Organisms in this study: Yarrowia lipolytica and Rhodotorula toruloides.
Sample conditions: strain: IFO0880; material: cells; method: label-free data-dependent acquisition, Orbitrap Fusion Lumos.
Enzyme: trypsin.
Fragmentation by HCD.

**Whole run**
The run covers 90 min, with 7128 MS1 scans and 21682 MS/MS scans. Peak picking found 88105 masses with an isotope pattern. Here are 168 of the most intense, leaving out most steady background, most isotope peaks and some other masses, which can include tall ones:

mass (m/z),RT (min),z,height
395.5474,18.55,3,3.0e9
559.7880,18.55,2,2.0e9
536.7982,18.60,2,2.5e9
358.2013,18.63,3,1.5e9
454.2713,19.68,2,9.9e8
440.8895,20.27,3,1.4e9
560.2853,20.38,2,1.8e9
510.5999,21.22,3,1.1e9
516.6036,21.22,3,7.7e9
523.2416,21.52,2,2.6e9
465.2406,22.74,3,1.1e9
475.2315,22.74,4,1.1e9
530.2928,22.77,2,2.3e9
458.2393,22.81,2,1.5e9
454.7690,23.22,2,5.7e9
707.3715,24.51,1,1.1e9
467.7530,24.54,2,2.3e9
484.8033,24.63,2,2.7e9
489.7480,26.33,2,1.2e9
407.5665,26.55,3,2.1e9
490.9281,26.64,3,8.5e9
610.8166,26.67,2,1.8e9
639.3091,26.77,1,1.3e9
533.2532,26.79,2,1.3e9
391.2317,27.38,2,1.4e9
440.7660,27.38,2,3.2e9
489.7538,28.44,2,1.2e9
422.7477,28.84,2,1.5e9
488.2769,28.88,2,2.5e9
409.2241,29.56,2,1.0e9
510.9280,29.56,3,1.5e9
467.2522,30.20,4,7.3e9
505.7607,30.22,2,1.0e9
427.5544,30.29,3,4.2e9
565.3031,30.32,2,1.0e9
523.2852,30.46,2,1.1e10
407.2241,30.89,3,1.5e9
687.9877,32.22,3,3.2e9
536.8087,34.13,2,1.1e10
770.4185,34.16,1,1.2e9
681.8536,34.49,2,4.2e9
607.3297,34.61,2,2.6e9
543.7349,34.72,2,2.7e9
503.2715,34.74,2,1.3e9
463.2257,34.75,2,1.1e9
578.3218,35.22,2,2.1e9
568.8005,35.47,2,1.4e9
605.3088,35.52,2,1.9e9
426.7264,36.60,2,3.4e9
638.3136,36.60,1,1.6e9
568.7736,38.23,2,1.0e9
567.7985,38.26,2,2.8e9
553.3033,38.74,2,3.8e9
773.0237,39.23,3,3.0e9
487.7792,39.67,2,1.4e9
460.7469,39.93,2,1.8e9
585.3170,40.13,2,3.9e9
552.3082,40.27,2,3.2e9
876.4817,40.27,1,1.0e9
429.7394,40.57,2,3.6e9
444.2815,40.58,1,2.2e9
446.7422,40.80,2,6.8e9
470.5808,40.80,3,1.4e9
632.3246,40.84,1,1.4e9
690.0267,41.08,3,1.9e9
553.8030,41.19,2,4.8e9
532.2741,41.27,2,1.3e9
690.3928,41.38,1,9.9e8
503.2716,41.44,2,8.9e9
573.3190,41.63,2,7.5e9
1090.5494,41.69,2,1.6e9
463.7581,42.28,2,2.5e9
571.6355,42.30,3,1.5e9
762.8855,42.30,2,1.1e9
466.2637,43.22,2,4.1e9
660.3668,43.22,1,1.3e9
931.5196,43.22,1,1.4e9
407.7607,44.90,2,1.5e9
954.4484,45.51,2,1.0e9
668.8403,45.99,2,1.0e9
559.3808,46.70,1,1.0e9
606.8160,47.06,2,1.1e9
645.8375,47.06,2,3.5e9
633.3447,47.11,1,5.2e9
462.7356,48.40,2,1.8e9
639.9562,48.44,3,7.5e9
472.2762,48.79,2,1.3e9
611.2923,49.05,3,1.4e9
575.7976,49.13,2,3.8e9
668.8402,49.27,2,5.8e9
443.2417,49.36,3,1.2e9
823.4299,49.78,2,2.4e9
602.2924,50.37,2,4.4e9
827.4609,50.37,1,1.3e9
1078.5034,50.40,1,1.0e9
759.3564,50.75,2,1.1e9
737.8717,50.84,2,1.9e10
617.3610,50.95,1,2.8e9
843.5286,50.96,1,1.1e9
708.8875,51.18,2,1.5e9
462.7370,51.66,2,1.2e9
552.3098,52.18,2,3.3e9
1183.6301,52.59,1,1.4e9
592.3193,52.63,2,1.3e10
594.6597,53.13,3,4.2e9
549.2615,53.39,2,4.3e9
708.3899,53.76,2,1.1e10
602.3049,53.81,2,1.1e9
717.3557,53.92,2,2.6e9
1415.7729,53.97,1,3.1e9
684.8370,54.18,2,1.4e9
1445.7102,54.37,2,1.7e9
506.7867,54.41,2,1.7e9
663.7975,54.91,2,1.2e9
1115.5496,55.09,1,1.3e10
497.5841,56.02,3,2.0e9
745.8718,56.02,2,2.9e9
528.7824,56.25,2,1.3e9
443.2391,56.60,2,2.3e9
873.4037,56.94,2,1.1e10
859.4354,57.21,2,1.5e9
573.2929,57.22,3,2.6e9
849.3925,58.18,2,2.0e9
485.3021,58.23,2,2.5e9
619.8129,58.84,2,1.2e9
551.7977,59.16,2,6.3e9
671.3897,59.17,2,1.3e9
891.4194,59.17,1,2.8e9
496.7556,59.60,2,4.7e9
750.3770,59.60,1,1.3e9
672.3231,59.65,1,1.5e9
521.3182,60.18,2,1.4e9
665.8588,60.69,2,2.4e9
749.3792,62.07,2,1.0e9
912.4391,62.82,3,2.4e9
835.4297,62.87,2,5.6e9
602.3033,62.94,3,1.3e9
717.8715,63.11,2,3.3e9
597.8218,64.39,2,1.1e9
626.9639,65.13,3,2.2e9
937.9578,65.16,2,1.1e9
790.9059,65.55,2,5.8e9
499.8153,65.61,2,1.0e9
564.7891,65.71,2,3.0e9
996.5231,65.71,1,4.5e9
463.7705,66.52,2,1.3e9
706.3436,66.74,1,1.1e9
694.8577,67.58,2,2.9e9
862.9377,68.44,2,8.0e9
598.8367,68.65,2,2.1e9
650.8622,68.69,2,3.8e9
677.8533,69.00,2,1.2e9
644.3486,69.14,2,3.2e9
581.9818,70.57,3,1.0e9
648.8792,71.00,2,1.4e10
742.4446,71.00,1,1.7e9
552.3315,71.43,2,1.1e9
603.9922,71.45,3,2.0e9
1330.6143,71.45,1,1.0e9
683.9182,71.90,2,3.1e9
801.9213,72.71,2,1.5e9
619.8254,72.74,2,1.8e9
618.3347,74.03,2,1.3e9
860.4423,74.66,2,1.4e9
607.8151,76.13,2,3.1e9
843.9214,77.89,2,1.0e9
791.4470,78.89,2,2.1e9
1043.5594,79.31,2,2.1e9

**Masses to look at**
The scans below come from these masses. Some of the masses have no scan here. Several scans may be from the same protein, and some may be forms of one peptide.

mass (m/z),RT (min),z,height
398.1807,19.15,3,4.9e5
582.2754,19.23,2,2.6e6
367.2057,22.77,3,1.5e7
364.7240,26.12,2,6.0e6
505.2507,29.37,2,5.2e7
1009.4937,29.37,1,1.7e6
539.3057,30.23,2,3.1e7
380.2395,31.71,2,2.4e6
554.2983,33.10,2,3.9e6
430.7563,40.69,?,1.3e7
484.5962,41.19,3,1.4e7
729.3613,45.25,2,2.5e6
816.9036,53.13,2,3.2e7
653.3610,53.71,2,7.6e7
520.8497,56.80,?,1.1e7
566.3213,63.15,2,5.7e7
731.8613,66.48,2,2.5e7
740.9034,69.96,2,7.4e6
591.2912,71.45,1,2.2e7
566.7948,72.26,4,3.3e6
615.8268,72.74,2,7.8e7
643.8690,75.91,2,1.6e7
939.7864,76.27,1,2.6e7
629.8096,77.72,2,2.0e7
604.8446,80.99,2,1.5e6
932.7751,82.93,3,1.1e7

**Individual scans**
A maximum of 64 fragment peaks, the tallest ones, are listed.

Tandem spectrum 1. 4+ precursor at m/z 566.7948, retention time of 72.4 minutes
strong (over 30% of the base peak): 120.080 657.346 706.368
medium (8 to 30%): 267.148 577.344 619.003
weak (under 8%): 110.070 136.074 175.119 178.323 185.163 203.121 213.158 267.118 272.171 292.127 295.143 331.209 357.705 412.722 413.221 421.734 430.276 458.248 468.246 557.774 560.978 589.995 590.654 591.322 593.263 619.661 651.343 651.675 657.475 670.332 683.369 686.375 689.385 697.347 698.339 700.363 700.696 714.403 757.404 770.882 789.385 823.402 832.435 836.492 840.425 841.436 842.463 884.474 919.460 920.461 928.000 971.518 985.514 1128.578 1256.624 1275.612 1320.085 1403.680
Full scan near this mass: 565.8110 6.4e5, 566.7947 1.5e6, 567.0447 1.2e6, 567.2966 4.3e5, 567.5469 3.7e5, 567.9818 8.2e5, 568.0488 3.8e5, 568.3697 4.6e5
Matched peaks:
175.119,y1 +R
331.209,y3 +GV
430.276,y4 +V
577.344,y5 +F
714.403,y6 +H
357.705,y6^2
842.463,y7 +Q
421.734,y7^2
591.322,y10^2 +PLE
689.385,y12^2 +PV
560.978,y14^3 +FR
589.995,y15^3 +S
928.000,y16^2 +S
619.003,y16^3
985.514,y17^2 +D
657.346,y17^3
706.368,y18^3 +F
295.143,b2 +FF
697.347,b18^3
413.221,y7-NH3^2
267.148,a2
468.246,int(PLEQ)
110.070,Imm-H
120.080,Imm-F
Top hit: FFDSSFRPVPLEQHFVGVR
Estimated probability: 0.99
From: BY PROTMAP: gi|472584402|gb|EMS21996.1| DNA/RNA helicase, DEAD/DEAH box type [Rhodosporidium toruloides NP11] gi|647395260|emb|CDR36546.1| RHTO0S02e03576g1_1 [Rhodosporidium toruloides] (FGENESH: predicted gene_8.401, A0A0K3CJH8)

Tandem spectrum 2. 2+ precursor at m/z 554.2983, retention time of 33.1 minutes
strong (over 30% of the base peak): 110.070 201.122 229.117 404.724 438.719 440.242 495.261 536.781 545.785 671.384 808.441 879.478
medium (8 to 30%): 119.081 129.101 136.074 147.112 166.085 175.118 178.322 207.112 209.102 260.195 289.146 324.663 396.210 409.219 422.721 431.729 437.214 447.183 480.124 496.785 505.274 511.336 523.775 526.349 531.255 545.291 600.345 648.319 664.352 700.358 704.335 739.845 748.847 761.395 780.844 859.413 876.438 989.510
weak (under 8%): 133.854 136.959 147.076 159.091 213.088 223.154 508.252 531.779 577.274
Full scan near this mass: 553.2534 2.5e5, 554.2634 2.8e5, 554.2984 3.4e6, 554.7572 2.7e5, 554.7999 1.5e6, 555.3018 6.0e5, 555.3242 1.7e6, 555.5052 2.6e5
Matched peaks:
175.118,y1 +R
600.345,y6
671.384,y7 +A
808.441,y8 +H
404.724,y8^2
879.478,y9 +A
440.242,y9^2
229.117,b2 +LD
437.214,b4 +AH
508.252,b5 +A
396.210,y8-NH3^2
431.729,y9-NH3^2
201.122,a2
409.219,a4
545.291,parent-H2O^2
545.785,parent-NH3^2
209.102,int(AH)
110.070,Imm-H
Top hit: LDAHAAVASPR
Estimated probability: 0.50
Other candidates: LDHAAAVASPR (confidence 0.25); something unlisted (confidence 0.25)

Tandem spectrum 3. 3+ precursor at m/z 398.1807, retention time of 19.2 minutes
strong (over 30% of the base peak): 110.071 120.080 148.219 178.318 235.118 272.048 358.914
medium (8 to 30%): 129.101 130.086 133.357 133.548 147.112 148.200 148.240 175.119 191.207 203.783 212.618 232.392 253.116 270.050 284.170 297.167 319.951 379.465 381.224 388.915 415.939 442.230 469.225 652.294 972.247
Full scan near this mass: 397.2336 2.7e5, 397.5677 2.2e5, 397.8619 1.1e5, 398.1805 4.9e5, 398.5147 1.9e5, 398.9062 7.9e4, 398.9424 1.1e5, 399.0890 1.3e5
Matched peaks: nothing assigned
Top hit: no reliable match

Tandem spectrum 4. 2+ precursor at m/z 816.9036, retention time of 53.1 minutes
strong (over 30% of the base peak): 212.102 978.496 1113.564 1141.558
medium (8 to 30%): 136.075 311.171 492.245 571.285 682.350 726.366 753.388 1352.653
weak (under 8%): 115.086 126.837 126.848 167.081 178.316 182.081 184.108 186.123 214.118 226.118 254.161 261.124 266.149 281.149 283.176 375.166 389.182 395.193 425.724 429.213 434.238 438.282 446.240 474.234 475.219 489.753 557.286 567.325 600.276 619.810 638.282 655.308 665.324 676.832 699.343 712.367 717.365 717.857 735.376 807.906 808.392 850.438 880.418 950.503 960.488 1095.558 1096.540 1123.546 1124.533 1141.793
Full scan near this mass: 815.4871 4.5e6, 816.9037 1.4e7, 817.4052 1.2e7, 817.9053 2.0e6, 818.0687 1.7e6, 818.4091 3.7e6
Matched peaks:
182.081,y1 +Y
281.149,y2 +V
395.193,y3 +N
492.245,y4 +P
655.308,y5 +Y
880.418,y7 +PQ
254.161,b2 +RP
438.282,b4 +AI
567.325,b5 +E
682.350,b6 +D
753.388,b7 +A
850.438,b8 +P
425.724,b8^2
978.496,b9 +Q
489.753,b9^2
1141.558,b10 +Y
571.285,b10^2
619.810,b11^2 +P
1352.653,b12 +N
676.832,b12^2
726.366,b13^2 +V
474.234,y4-H2O
475.219,y4-NH3
638.282,y5-NH3
665.324,b6-NH3
735.376,b7-H2O
960.488,b9-H2O
1123.546,b10-H2O
1124.533,b10-NH3
717.365,b13-H2O^2
717.857,b13-NH3^2
950.503,a9
1113.564,a10
807.906,parent-H2O^2
808.392,parent-NH3^2
184.108,int(PN-CO)
186.123,int(NV-CO)
212.102,int(PN)
214.118,int(NV)
226.118,int(PQ)
261.124,int(YP)
311.171,int(PNV)
375.166,int(YPN)
389.182,int(PQY)
600.276,int(PQYPN)
699.343,int(PQYPNV)
136.075,Imm-Y
Top hit: RPAIEDAPQYPNVY
Estimated probability: 0.99
From: BY PROTMAP: gi|472584402|gb|EMS21996.1| DNA/RNA helicase, DEAD/DEAH box type [Rhodosporidium toruloides NP11] gi|647395260|emb|CDR36546.1| RHTO0S02e03576g1_1 [Rhodosporidium toruloides] (FGENESH: predicted gene_8.401, A0A0K3CJH8)

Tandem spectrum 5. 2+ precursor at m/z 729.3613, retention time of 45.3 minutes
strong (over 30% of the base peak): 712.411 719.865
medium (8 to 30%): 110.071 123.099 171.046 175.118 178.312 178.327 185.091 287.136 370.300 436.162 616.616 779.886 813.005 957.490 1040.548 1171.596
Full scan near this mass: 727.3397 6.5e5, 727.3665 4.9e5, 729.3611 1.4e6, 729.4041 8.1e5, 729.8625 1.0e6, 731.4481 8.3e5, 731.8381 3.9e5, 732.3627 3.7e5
Matched peaks:
175.118,y1 +R
712.411,y7
1040.548,y10 +NDV
1171.596,y11 +M
287.136,b3 +SAQ
Top hit: SAQMNDVPVGGLNR
Estimated probability: 0.90
From: protein kinase C (FGENESH: predicted gene_14.205, A0A0K3CMC6)

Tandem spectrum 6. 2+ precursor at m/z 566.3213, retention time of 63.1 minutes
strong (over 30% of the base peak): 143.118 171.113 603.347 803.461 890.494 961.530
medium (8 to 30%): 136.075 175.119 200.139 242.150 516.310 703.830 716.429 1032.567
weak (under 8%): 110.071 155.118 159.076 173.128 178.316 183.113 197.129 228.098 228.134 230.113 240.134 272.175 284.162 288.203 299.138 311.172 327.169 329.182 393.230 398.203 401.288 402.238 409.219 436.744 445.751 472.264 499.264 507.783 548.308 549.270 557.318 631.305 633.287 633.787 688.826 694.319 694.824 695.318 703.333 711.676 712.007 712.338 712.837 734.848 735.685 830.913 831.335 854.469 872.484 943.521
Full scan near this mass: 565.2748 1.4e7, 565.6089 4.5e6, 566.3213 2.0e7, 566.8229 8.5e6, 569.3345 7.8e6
Matched peaks:
175.119,y1 +R
288.203,y2 +L
401.288,y3 +I
516.310,y4 +D
603.347,y5 +S
716.429,y6 +L
803.461,y7 +S
402.238,y7^2
890.494,y8 +S
445.751,y8^2
961.530,y9 +A
1032.567,y10 +A
171.113,b2 +VA
242.150,b3 +A
329.182,b4 +S
393.230,y7-H2O^2
872.484,y8-H2O
436.744,y8-H2O^2
943.521,y9-H2O
472.264,y9-H2O^2
507.783,y10-H2O^2
311.172,b4-H2O
398.203,b5-H2O
143.118,a2
557.318,parent-H2O^2
159.076,int(AS)
230.113,int(AAS)
Top hit: VAASSLSDILR
Estimated probability: 0.99
From: BY PROTMAP: gi|647394883|emb|CDR36117.1| RHTO0S01e14576g1_1 [Rhodosporidium toruloides] (FGENESH: predicted gene_1.206, A0A0K3C7C5)

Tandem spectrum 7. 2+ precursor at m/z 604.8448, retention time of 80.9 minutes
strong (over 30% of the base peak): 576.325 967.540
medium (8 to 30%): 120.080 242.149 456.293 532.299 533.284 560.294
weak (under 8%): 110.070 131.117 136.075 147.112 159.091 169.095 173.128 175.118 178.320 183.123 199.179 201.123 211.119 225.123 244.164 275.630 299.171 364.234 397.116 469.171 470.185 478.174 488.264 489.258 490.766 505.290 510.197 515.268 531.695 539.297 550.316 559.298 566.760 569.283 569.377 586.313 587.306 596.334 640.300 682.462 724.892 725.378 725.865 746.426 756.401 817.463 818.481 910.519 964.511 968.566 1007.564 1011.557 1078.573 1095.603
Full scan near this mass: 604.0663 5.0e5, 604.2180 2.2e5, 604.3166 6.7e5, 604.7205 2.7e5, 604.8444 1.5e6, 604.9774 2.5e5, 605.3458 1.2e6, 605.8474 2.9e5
Matched peaks:
175.118,y1 +R
456.293,y4 +PAL
569.377,y5 +L
682.462,y6 +L
910.519,y7 +C(+125.05)
967.540,y8 +G
1095.603,y9 +Q
242.149,b2 +LQ
299.171,b3 +G
1078.573,y9-NH3
225.123,b2-NH3
510.197,b4-NH3
596.334,parent-NH3^2
Top hit: LQGC(+125.05)LLPALR
Estimated probability: 0.98
From: BY PROTMAP: gi|647394883|emb|CDR36117.1| RHTO0S01e14576g1_1 [Rhodosporidium toruloides] (FGENESH: predicted gene_1.206, A0A0K3C7C5)

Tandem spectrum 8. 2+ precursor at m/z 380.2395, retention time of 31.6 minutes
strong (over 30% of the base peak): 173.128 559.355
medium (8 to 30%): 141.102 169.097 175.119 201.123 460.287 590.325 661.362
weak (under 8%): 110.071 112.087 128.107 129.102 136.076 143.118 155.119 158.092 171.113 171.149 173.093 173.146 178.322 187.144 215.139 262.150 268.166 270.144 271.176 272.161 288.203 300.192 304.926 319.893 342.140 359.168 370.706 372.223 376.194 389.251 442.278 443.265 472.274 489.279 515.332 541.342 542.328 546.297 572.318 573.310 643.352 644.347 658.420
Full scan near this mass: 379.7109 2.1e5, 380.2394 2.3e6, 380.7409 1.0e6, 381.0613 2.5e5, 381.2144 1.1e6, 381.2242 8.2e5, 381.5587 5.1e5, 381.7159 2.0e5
Matched peaks:
175.119,y1 +R
288.203,y2 +L
389.251,y3 +T
460.287,y4 +A
559.355,y5 +V
658.420,y6 +V
201.123,b2 +TV
300.192,b3 +V
472.274,b5 +AT
158.092,y1-NH3
271.176,y2-NH3
372.223,y3-NH3
442.278,y4-H2O
443.265,y4-NH3
541.342,y5-H2O
542.328,y5-NH3
173.128,a2
143.118,int(VA-CO)
171.113,int(VA)
173.093,int(AT)
187.144,int(TL-CO)
215.139,int(TL)
272.161,int(VAT)
112.087,Imm-R-NH3
Top hit: TVVATLR
Estimated probability: 0.99
From: BY PROTMAP: gi|647394883|emb|CDR36117.1| RHTO0S01e14576g1_1 [Rhodosporidium toruloides] (FGENESH: predicted gene_1.206, A0A0K3C7C5)

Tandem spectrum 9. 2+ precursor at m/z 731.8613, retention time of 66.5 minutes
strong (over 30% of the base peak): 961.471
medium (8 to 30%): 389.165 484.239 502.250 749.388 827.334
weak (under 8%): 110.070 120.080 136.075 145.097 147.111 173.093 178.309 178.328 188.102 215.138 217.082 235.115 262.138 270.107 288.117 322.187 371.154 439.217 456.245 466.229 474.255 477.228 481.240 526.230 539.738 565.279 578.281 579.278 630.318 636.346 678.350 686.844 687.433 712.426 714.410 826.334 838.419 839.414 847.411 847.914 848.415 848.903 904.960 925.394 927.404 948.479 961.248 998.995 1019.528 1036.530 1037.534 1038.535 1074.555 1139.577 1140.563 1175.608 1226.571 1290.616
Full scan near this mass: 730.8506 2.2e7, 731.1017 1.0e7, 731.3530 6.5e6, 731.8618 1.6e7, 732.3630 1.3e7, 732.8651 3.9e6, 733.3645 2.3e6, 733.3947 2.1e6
Matched peaks:
322.187,y2 +FR
565.279,y4 +QD
678.350,y5 +I
749.388,y6 +A
961.471,y8 +PD
481.240,y8^2
1074.555,y9 +L
1175.608,y10 +T
1290.616,y11 +D
173.093,b2 +TA
288.117,b3 +D
389.165,b4 +T
502.250,b5 +L
847.411,y7-NH3
270.107,b3-H2O
371.154,b4-H2O
484.239,b5-H2O
145.097,a2
474.255,a5
215.138,int(TL)
217.082,int(DT)
120.080,Imm-F
Top hit: TADTLPDAIQDFR
Estimated probability: 0.99
From: Uncharacterized protein (FGENESH: predicted gene_5.338, A0A0K3CED9)
Further peaks fit a co-eluting peptide: NTGTHEDAVTSLSFSPHTPTFLTGSADK [z=4] - y1 147.111, y2 262.138, y5 477.228, y6 578.281, b8 826.334, b9 925.394, y10 1036.530

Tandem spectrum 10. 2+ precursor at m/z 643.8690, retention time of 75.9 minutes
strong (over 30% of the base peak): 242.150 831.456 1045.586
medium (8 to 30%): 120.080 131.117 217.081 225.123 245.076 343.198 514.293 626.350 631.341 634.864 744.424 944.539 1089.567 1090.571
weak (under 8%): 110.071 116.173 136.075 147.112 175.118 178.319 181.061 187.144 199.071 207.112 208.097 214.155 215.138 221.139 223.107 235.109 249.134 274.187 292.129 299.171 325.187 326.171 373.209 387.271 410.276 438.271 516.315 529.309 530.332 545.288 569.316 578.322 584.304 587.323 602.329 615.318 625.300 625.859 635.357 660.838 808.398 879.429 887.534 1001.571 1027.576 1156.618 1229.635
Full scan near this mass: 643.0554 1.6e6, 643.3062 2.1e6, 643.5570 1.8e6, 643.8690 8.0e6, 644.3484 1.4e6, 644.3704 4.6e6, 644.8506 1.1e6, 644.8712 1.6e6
Matched peaks:
175.118,y1 +R
274.187,y2 +V
387.271,y3 +L
516.315,y4 +E
631.341,y5 +D
744.424,y6 +L
831.456,y7 +S
944.539,y8 +I
1045.586,y9 +T
587.323,y10^2 +Q
242.150,b2 +LQ
343.198,b3 +T
1027.576,y9-H2O
514.293,y9-H2O^2
1156.618,y10-NH3
578.322,y10-H2O^2
225.123,b2-NH3
325.187,b3-H2O
326.171,b3-NH3
438.271,b4-H2O
214.155,a2
634.864,parent-H2O^2
635.357,parent-NH3^2
187.144,int(TI-CO)
215.138,int(TI)
217.081,int(DE-CO)
245.076,int(DE)
Top hit: LQTISLDELVR
Estimated probability: 0.99
From: BY PROTMAP: gi|472584402|gb|EMS21996.1| DNA/RNA helicase, DEAD/DEAH box type [Rhodosporidium toruloides NP11] gi|647395260|emb|CDR36546.1| RHTO0S02e03576g1_1 [Rhodosporidium toruloides] (FGENESH: predicted gene_8.401, A0A0K3CJH8)

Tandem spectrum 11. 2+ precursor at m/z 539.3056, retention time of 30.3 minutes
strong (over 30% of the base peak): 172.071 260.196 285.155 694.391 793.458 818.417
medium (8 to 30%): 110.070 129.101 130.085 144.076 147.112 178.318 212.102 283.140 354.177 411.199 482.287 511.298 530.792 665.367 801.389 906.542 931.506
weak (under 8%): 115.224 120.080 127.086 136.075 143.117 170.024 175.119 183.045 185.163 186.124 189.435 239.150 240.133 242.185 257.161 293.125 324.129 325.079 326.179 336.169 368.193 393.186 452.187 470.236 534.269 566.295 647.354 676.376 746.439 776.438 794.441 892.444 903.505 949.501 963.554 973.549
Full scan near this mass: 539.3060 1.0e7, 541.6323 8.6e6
Matched peaks:
147.112,y1 +K
260.196,y2 +L
694.391,y5 +YRD
793.458,y6 +V
906.542,y7 +I
963.554,y8 +G
482.287,y8^2
172.071,b2 +NG
285.155,b3 +I
818.417,b7
931.506,b8 +L
129.101,y1-H2O
130.085,y1-NH3
242.185,y2-H2O
676.376,y5-H2O
776.438,y6-NH3
801.389,b7-NH3
144.076,a2
257.161,a3
903.505,a8
530.792,parent-NH3^2
534.269,int(VYRD)
136.075,Imm-Y
Top hit: NGIVYRDLK
Estimated probability: 0.99
From: protein kinase C (FGENESH: predicted gene_14.205, A0A0K3CMC6)

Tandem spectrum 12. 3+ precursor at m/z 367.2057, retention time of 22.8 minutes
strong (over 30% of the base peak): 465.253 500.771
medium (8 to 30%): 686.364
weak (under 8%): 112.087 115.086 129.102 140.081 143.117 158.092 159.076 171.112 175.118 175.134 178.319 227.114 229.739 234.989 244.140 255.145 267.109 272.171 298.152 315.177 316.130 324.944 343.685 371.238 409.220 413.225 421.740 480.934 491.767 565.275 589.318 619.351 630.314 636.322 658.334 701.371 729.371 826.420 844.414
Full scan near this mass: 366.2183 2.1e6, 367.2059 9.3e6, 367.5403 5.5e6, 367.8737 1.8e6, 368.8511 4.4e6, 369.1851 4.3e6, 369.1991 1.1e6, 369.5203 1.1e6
Matched peaks:
175.118,y1 +R
272.171,y2 +P
371.238,y3 +V
589.318,y5 +SM
686.364,y6 +P
343.685,y6^2
421.740,y7^2 +R
465.253,y8^2 +S
500.771,y9^2 +A
171.112,b2 +VA
729.371,b7
158.092,y1-NH3
255.145,y2-NH3
413.225,y7-NH3^2
491.767,y9-H2O^2
143.117,a2
701.371,a7
159.076,int(AS)
244.140,int(SR)
315.177,int(ASR)
316.130,int(PSM)
112.087,Imm-R-NH3
Top hit: VASRPSMVPR
Estimated probability: 0.99
From: non-specific serine/threonine protein kinase (Rt10032_c04g1979, A0A511KC91)

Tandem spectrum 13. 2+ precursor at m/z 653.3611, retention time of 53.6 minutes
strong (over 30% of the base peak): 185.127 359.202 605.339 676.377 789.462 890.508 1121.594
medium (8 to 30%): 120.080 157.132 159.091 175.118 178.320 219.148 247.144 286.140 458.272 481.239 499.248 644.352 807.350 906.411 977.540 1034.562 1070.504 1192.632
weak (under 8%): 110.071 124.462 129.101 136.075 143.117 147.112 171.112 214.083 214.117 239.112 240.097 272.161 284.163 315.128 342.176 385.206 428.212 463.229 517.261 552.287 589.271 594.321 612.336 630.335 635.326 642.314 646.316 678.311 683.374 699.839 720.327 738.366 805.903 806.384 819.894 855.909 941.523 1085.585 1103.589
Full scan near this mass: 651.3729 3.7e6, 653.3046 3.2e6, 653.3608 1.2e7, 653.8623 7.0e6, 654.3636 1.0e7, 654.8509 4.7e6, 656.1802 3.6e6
Matched peaks:
175.118,y1 +R
359.202,y3 +PS
458.272,y4 +V
605.339,y5 +F
676.377,y6 +A
789.462,y7 +I
890.508,y8 +T
977.540,y9 +S
1034.562,y10 +G
1121.594,y11 +S
1192.632,y12 +A
185.127,b2 +IA
272.161,b3 +S
517.261,b6 +GST
342.176,y3-NH3
1103.589,y11-H2O
499.248,b6-H2O
612.336,b7-H2O
683.374,b8-H2O
157.132,a2
644.352,parent-H2O^2
219.148,int(FV-CO)
247.144,int(FV)
120.080,Imm-F
Top hit: IASGSTIAFVPSR
Estimated probability: 0.99
From: BY PROTMAP: gi|472584402|gb|EMS21996.1| DNA/RNA helicase, DEAD/DEAH box type [Rhodosporidium toruloides NP11] gi|647395260|emb|CDR36546.1| RHTO0S02e03576g1_1 [Rhodosporidium toruloides] (FGENESH: predicted gene_8.401, A0A0K3CJH8)

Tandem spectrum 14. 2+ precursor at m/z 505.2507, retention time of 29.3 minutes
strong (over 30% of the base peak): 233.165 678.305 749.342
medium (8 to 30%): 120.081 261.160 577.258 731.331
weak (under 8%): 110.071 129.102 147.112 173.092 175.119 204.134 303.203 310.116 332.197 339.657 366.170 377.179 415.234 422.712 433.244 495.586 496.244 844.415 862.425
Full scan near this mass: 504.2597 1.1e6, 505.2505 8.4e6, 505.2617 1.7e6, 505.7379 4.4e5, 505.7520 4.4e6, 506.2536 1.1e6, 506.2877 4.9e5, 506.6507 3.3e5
Matched peaks:
175.119,y1 +R
377.179,y3 +SD
577.258,y5 +AE
678.305,y6 +T
339.657,y6^2
749.342,y7 +A
862.425,y8 +L
261.160,b2 +FL
332.197,b3 +A
433.244,b4 +T
731.331,y7-H2O
366.170,y7-H2O^2
844.415,y8-H2O
422.712,y8-H2O^2
415.234,b4-H2O
233.165,a2
496.244,parent-H2O^2
173.092,int(AT)
120.081,Imm-F
Top hit: FLATAESDR
Estimated probability: 0.99
From: U3 small nucleolar RNA-associated protein 4 (FGENESH: predicted gene_1.695, A0A0K3C5A3)

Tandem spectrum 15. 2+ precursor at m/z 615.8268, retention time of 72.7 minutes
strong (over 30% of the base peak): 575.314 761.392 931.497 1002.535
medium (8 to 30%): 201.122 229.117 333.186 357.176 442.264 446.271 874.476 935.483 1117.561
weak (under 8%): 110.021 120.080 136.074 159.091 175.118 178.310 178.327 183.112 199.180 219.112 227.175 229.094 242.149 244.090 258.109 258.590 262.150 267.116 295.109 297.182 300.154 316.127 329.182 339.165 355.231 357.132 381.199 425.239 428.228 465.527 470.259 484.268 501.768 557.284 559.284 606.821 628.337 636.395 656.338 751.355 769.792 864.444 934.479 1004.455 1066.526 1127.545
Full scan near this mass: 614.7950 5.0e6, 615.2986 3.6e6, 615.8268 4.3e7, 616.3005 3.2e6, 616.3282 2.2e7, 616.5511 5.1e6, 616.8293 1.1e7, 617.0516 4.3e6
Matched peaks:
175.118,y1 +R
262.150,y2 +S
333.186,y3 +A
446.271,y4 +L
575.314,y5 +E
761.392,y6 +W
381.199,y6^2
874.476,y7 +L
931.497,y8 +G
1002.535,y9 +A
501.768,y9^2
1117.561,y10 +D
559.284,y10^2
229.117,b2 +LD
300.154,b3 +A
357.176,b4 +G
470.259,b5 +L
656.338,b6 +W
339.165,b4-H2O
201.122,a2
329.182,a4
442.264,a5
606.821,parent-H2O^2
242.149,int(AGL)
244.090,int(DAG)
316.127,int(WE)
428.228,int(AGLW)
159.091,Imm-W
Top hit: LDAGLWELASR
Estimated probability: 0.99
From: BY PROTMAP: gi|647394883|emb|CDR36117.1| RHTO0S01e14576g1_1 [Rhodosporidium toruloides] (FGENESH: predicted gene_1.206, A0A0K3C7C5)

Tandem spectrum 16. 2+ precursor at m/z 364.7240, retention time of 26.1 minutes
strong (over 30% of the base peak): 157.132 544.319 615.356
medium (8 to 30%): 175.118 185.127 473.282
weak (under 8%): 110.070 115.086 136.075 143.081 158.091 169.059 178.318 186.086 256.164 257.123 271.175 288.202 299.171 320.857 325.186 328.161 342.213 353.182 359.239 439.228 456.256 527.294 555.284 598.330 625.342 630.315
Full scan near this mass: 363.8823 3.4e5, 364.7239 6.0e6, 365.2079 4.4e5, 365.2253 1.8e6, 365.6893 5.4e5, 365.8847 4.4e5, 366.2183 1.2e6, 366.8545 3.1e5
Matched peaks:
175.118,y1 +R
288.202,y2 +L
359.239,y3 +A
473.282,y4 +N
544.319,y5 +A
615.356,y6 +A
185.127,b2 +LA
256.164,b3 +A
158.091,y1-NH3
271.175,y2-NH3
342.213,y3-NH3
456.256,y4-NH3
527.294,y5-NH3
598.330,y6-NH3
353.182,b4-NH3
157.132,a2
115.086,int(AA-CO)
143.081,int(AA)
186.086,int(AN)
257.123,int(AAN)
299.171,int(NAL)
328.161,int(AANA)
Top hit: LAANALR
Estimated probability: 0.98
From: BY PROTMAP: gi|647394883|emb|CDR36117.1| RHTO0S01e14576g1_1 [Rhodosporidium toruloides] (FGENESH: predicted gene_1.206, A0A0K3C7C5)

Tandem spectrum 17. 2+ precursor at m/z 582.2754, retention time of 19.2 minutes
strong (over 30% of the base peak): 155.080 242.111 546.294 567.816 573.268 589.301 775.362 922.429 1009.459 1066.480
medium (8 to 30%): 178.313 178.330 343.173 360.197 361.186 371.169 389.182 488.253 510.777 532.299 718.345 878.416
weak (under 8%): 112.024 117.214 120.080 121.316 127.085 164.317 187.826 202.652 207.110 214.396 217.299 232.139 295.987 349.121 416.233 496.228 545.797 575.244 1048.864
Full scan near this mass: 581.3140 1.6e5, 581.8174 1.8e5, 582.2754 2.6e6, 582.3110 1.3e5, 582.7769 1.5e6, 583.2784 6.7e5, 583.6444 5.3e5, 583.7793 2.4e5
Matched peaks:
232.139,y2 +GR
360.197,y3 +Q
488.253,y4 +Q
589.301,y5 +T
718.345,y6 +E
775.362,y7 +G
922.429,y8 +F
1009.459,y9 +S
1066.480,y10 +G
155.080,b2 +PG
242.111,b3 +S
389.182,b4 +F
575.244,b6 +GE
343.173,y3-NH3
496.228,y9-H2O^2
371.169,b4-H2O
127.085,a2
361.186,a4
573.268,parent-H2O^2
120.080,Imm-F
Top hit: PGSFGETQQGR
Estimated probability: 0.99
From: NAD dependent oxidoreductase (Rt10032_c08g3437, A0A511KGB8)

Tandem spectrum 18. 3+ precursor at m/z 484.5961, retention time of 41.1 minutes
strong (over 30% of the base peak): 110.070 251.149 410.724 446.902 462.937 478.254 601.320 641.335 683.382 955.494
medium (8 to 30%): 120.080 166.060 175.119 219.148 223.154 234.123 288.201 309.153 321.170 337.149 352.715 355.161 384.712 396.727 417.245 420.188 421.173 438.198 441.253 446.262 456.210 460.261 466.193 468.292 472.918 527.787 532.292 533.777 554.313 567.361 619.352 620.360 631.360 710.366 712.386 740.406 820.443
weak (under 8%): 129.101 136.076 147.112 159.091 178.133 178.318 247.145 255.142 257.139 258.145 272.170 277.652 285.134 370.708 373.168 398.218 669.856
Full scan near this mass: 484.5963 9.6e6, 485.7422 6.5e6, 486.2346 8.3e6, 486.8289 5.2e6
Matched peaks:
175.119,y1 +R
288.201,y2 +L
417.245,y3 +E
554.313,y4 +H
277.652,y4^2
641.335,y5 +S
321.170,y5^2
740.406,y6 +V
370.708,y6^2
955.494,y8 +SQ
478.254,y8^2
527.787,y9^2 +V
601.320,y10^2 +F
669.856,y11^2 +H
446.902,y11^3
251.149,b2 +LH
398.218,b3 +F
712.386,b6 +VSQ
223.154,a2
110.070,Imm-H
120.080,Imm-F
Top hit: LHFVSQVSHELR
Estimated probability: 0.99
From: histidine kinase (FGENESH: predicted gene_5.592, A0A0K3CJ16)
Further peaks fit a co-eluting peptide: RVNALEHVM(+15.99)IPR [z=3] - y2 272.170, b4 441.253, y4 532.292, y5 631.360, b6 683.382, b7 820.443

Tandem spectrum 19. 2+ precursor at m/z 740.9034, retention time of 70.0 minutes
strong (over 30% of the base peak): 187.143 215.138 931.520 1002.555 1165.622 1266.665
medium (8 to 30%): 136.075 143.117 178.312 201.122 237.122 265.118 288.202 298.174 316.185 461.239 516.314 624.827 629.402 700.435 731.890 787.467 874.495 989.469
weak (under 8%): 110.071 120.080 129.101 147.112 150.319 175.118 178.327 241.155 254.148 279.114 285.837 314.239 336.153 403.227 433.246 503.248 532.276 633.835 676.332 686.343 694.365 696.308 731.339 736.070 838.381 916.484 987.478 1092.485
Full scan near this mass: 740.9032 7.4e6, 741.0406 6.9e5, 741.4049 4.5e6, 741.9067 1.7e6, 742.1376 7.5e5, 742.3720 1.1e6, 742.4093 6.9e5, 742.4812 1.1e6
Matched peaks:
175.118,y1 +R
288.202,y2 +L
403.227,y3 +D
516.314,y4 +L
629.402,y5 +I
700.435,y6 +A
787.467,y7 +S
874.495,y8 +S
931.520,y9 +G
1002.555,y10 +A
1165.622,y11 +Y
1266.665,y12 +T
633.835,y12^2
215.138,b2 +TL
316.185,b3 +T
624.827,y12-H2O^2
298.174,b3-H2O
461.239,b4-H2O
532.276,b5-H2O
676.332,b7-H2O
187.143,a2
731.890,parent-H2O^2
237.122,int(TY-CO)
265.118,int(TY)
336.153,int(TYA)
136.075,Imm-Y
Top hit: TLTYAGSSAILDLR
Estimated probability: 0.99
From: histidine kinase (FGENESH: predicted gene_5.592, A0A0K3CJ16)

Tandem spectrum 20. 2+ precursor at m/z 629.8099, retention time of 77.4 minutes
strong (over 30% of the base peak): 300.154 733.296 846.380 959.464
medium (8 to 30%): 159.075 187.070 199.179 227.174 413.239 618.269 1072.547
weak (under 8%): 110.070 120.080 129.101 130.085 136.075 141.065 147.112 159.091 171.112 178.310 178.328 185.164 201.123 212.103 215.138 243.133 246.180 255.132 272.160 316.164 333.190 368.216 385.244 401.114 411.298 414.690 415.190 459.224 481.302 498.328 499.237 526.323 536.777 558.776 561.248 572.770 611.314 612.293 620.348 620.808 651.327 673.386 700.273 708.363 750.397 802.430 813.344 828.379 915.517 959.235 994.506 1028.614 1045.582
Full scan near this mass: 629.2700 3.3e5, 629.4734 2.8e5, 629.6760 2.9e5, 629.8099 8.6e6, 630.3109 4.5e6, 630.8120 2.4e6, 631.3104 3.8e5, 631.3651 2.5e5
Matched peaks:
147.112,y1 +K
333.190,y2 +W
561.248,y3 +C(+125.05)
618.269,y4 +G
733.296,y5 +D
846.380,y6 +L
959.464,y7 +L
1072.547,y8 +L
536.777,y8^2
187.070,b2 +GE
300.154,b3 +L
413.239,b4 +L
526.323,b5 +L
129.101,y1-H2O
130.085,y1-NH3
316.164,y2-NH3
414.690,y6-H2O^2
159.075,a2
272.160,a3
385.244,a4
498.328,a5
620.808,parent-H2O^2
199.179,int(LL-CO)
215.138,int(EL-CO)
227.174,int(LL)
243.133,int(EL)
401.114,int(DGC(+125.05))
159.091,Imm-W
415.190,y6-H2O^2 isotope
Top hit: GELLLDGC(+125.05)WK
Estimated probability: 0.99
From: protein kinase C (FGENESH: predicted gene_14.205, A0A0K3CMC6)

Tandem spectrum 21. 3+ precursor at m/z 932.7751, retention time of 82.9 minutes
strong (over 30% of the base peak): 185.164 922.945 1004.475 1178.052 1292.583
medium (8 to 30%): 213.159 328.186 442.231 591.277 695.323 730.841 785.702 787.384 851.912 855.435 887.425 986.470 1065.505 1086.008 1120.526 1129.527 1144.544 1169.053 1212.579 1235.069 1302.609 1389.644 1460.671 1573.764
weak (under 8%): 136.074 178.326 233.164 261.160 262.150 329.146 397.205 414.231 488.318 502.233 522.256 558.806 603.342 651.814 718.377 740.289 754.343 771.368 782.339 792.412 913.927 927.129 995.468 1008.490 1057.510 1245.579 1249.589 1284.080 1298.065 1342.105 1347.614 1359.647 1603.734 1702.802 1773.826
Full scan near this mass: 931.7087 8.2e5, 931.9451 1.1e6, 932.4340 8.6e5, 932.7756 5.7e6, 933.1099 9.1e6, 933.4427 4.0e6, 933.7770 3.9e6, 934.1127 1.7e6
Matched peaks:
262.150,y2 +SR
488.318,y4 +LL
603.342,y5 +D
718.377,y6 +D
855.435,y7 +H
986.470,y8 +M
1057.510,y9 +A
1144.544,y10 +S
1245.579,y11 +T
1302.609,y12 +G
651.814,y12^2
1389.644,y13 +S
695.323,y13^2
1460.671,y14 +A
730.841,y14^2
1573.764,y15 +L
787.384,y15^2
1702.802,y16 +E
851.912,y16^2
1773.826,y17 +A
887.425,y17^2
922.945,y18^2 +A
1004.475,y19^2 +Y
1086.008,y20^2 +Y
1129.527,y21^2 +S
1178.052,y22^2 +P
1235.069,y23^2 +N
1292.583,y24^2 +D
1342.105,y25^2 +V
213.159,b2 +LV
328.186,b3 +D
442.231,b4 +N
913.927,y18-H2O^2
995.468,y19-H2O^2
1120.526,y21-H2O^2
1169.053,y22-H2O^2
1284.080,y24-NH3^2
522.256,b5-NH3
771.368,b7-H2O
185.164,a2
414.231,a4
329.146,int(VDN)
136.074,Imm-Y
Top hit: LVDNPSYYAAELASGTSAMHDDLLSR
Estimated probability: 0.99
From: BY PROTMAP: gi|472584402|gb|EMS21996.1| DNA/RNA helicase, DEAD/DEAH box type [Rhodosporidium toruloides NP11] gi|647395260|emb|CDR36546.1| RHTO0S02e03576g1_1 [Rhodosporidium toruloides] (FGENESH: predicted gene_8.401, A0A0K3CJH8)
Further peaks fit a co-eluting peptide: LFDEFFGSEDLAASSTK [z=2] - b2 261.160, y8 792.412, y10 1008.490, y11 1065.505, y12 1212.579, y13 1359.647

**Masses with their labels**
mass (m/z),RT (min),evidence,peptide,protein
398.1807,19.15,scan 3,unassigned,-
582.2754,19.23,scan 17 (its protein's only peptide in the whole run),PGSFGETQQGR,NAD dependent oxidoreductase (A0A511KGB8) (rests on one peptide)
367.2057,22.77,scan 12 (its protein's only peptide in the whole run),VASRPSMVPR,non-specific serine/threonine protein kinase (A0A511KC91) (rests on one peptide)
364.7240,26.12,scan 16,LAANALR,BY PROTMAP: gi|647394883|emb|CDR36117.1| RHTO0S01e14576g1_1 [Rhodosporidium toruloides] (A0A0K3C7C5)
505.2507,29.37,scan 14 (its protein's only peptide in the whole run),FLATAESDR,U3 small nucleolar RNA-associated protein 4 (A0A0K3C5A3) (rests on one peptide)
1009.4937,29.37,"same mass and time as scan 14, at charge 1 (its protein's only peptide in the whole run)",FLATAESDR,U3 small nucleolar RNA-associated protein 4 (A0A0K3C5A3) (rests on one peptide)
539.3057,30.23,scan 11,NGIVYRDLK,protein kinase C (A0A0K3CMC6)
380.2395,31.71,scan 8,TVVATLR,BY PROTMAP: gi|647394883|emb|CDR36117.1| RHTO0S01e14576g1_1 [Rhodosporidium toruloides] (A0A0K3C7C5)
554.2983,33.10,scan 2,LDAHAAVASPR (only a guess),-
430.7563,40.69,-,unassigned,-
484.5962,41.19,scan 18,LHFVSQVSHELR,histidine kinase (A0A0K3CJ16)
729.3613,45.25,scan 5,SAQMNDVPVGGLNR,protein kinase C (A0A0K3CMC6)
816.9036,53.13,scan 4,RPAIEDAPQYPNVY,"BY PROTMAP: gi|472584402|gb|EMS21996.1| DNA/RNA helicase, DEAD/DEAH box type [Rhodosporidium toruloides NP11] gi|647395260|emb|CDR36546.1| RHTO0S02e03576g1_1 [Rhodosporidium toruloides] (A0A0K3CJH8)"
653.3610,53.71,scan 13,IASGSTIAFVPSR,"BY PROTMAP: gi|472584402|gb|EMS21996.1| DNA/RNA helicase, DEAD/DEAH box type [Rhodosporidium toruloides NP11] gi|647395260|emb|CDR36546.1| RHTO0S02e03576g1_1 [Rhodosporidium toruloides] (A0A0K3CJH8)"
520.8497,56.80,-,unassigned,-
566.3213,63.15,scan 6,VAASSLSDILR,BY PROTMAP: gi|647394883|emb|CDR36117.1| RHTO0S01e14576g1_1 [Rhodosporidium toruloides] (A0A0K3C7C5)
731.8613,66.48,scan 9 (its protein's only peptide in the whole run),TADTLPDAIQDFR,Uncharacterized protein (A0A0K3CED9) (rests on one peptide)
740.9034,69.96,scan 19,TLTYAGSSAILDLR,histidine kinase (A0A0K3CJ16)
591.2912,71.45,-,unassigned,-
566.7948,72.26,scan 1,FFDSSFRPVPLEQHFVGVR,"BY PROTMAP: gi|472584402|gb|EMS21996.1| DNA/RNA helicase, DEAD/DEAH box type [Rhodosporidium toruloides NP11] gi|647395260|emb|CDR36546.1| RHTO0S02e03576g1_1 [Rhodosporidium toruloides] (A0A0K3CJH8)"
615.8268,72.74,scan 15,LDAGLWELASR,BY PROTMAP: gi|647394883|emb|CDR36117.1| RHTO0S01e14576g1_1 [Rhodosporidium toruloides] (A0A0K3C7C5)
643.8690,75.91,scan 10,LQTISLDELVR,"BY PROTMAP: gi|472584402|gb|EMS21996.1| DNA/RNA helicase, DEAD/DEAH box type [Rhodosporidium toruloides NP11] gi|647395260|emb|CDR36546.1| RHTO0S02e03576g1_1 [Rhodosporidium toruloides] (A0A0K3CJH8)"
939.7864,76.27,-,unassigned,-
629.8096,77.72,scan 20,GELLLDGC(+125.05)WK,protein kinase C (A0A0K3CMC6)
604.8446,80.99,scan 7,LQGC(+125.05)LLPALR,BY PROTMAP: gi|647394883|emb|CDR36117.1| RHTO0S01e14576g1_1 [Rhodosporidium toruloides] (A0A0K3C7C5)
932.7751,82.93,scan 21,LVDNPSYYAAELASGTSAMHDDLLSR,"BY PROTMAP: gi|472584402|gb|EMS21996.1| DNA/RNA helicase, DEAD/DEAH box type [Rhodosporidium toruloides NP11] gi|647395260|emb|CDR36546.1| RHTO0S02e03576g1_1 [Rhodosporidium toruloides] (A0A0K3CJH8)"

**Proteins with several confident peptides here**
- Scans 1, 4, 10, 13 and 21: 5 peptides of BY PROTMAP: gi|472584402|gb|EMS21996.1| DNA/RNA helicase, DEAD/DEAH box type [Rhodosporidium toruloides NP11] gi|647395260|emb|CDR36546.1| RHTO0S02e03576g1_1 [Rhodosporidium toruloides] (FGENESH: predicted gene_8.401, A0A0K3CJH8). These scans cover residues 256-269, 542-560, 1417-1429, 1636-1661 and 1706-1716 of its 1812 residues.
- Scans 5, 11 and 20: 3 peptides of protein kinase C (FGENESH: predicted gene_14.205, A0A0K3CMC6). These scans cover residues 392-401, 875-888 and 1508-1516 of its 1715 residues.
- Scans 6, 7, 8, 15 and 16: 5 peptides of BY PROTMAP: gi|647394883|emb|CDR36117.1| RHTO0S01e14576g1_1 [Rhodosporidium toruloides] (FGENESH: predicted gene_1.206, A0A0K3C7C5). These scans cover residues 69-79, 125-131, 839-848, 1135-1141 and 1242-1252 of its 1540 residues.
- Scans 18 and 19: 2 peptides of histidine kinase (FGENESH: predicted gene_5.592, A0A0K3CJ16). These scans cover residues 508-521 and 716-727 of its 1287 residues.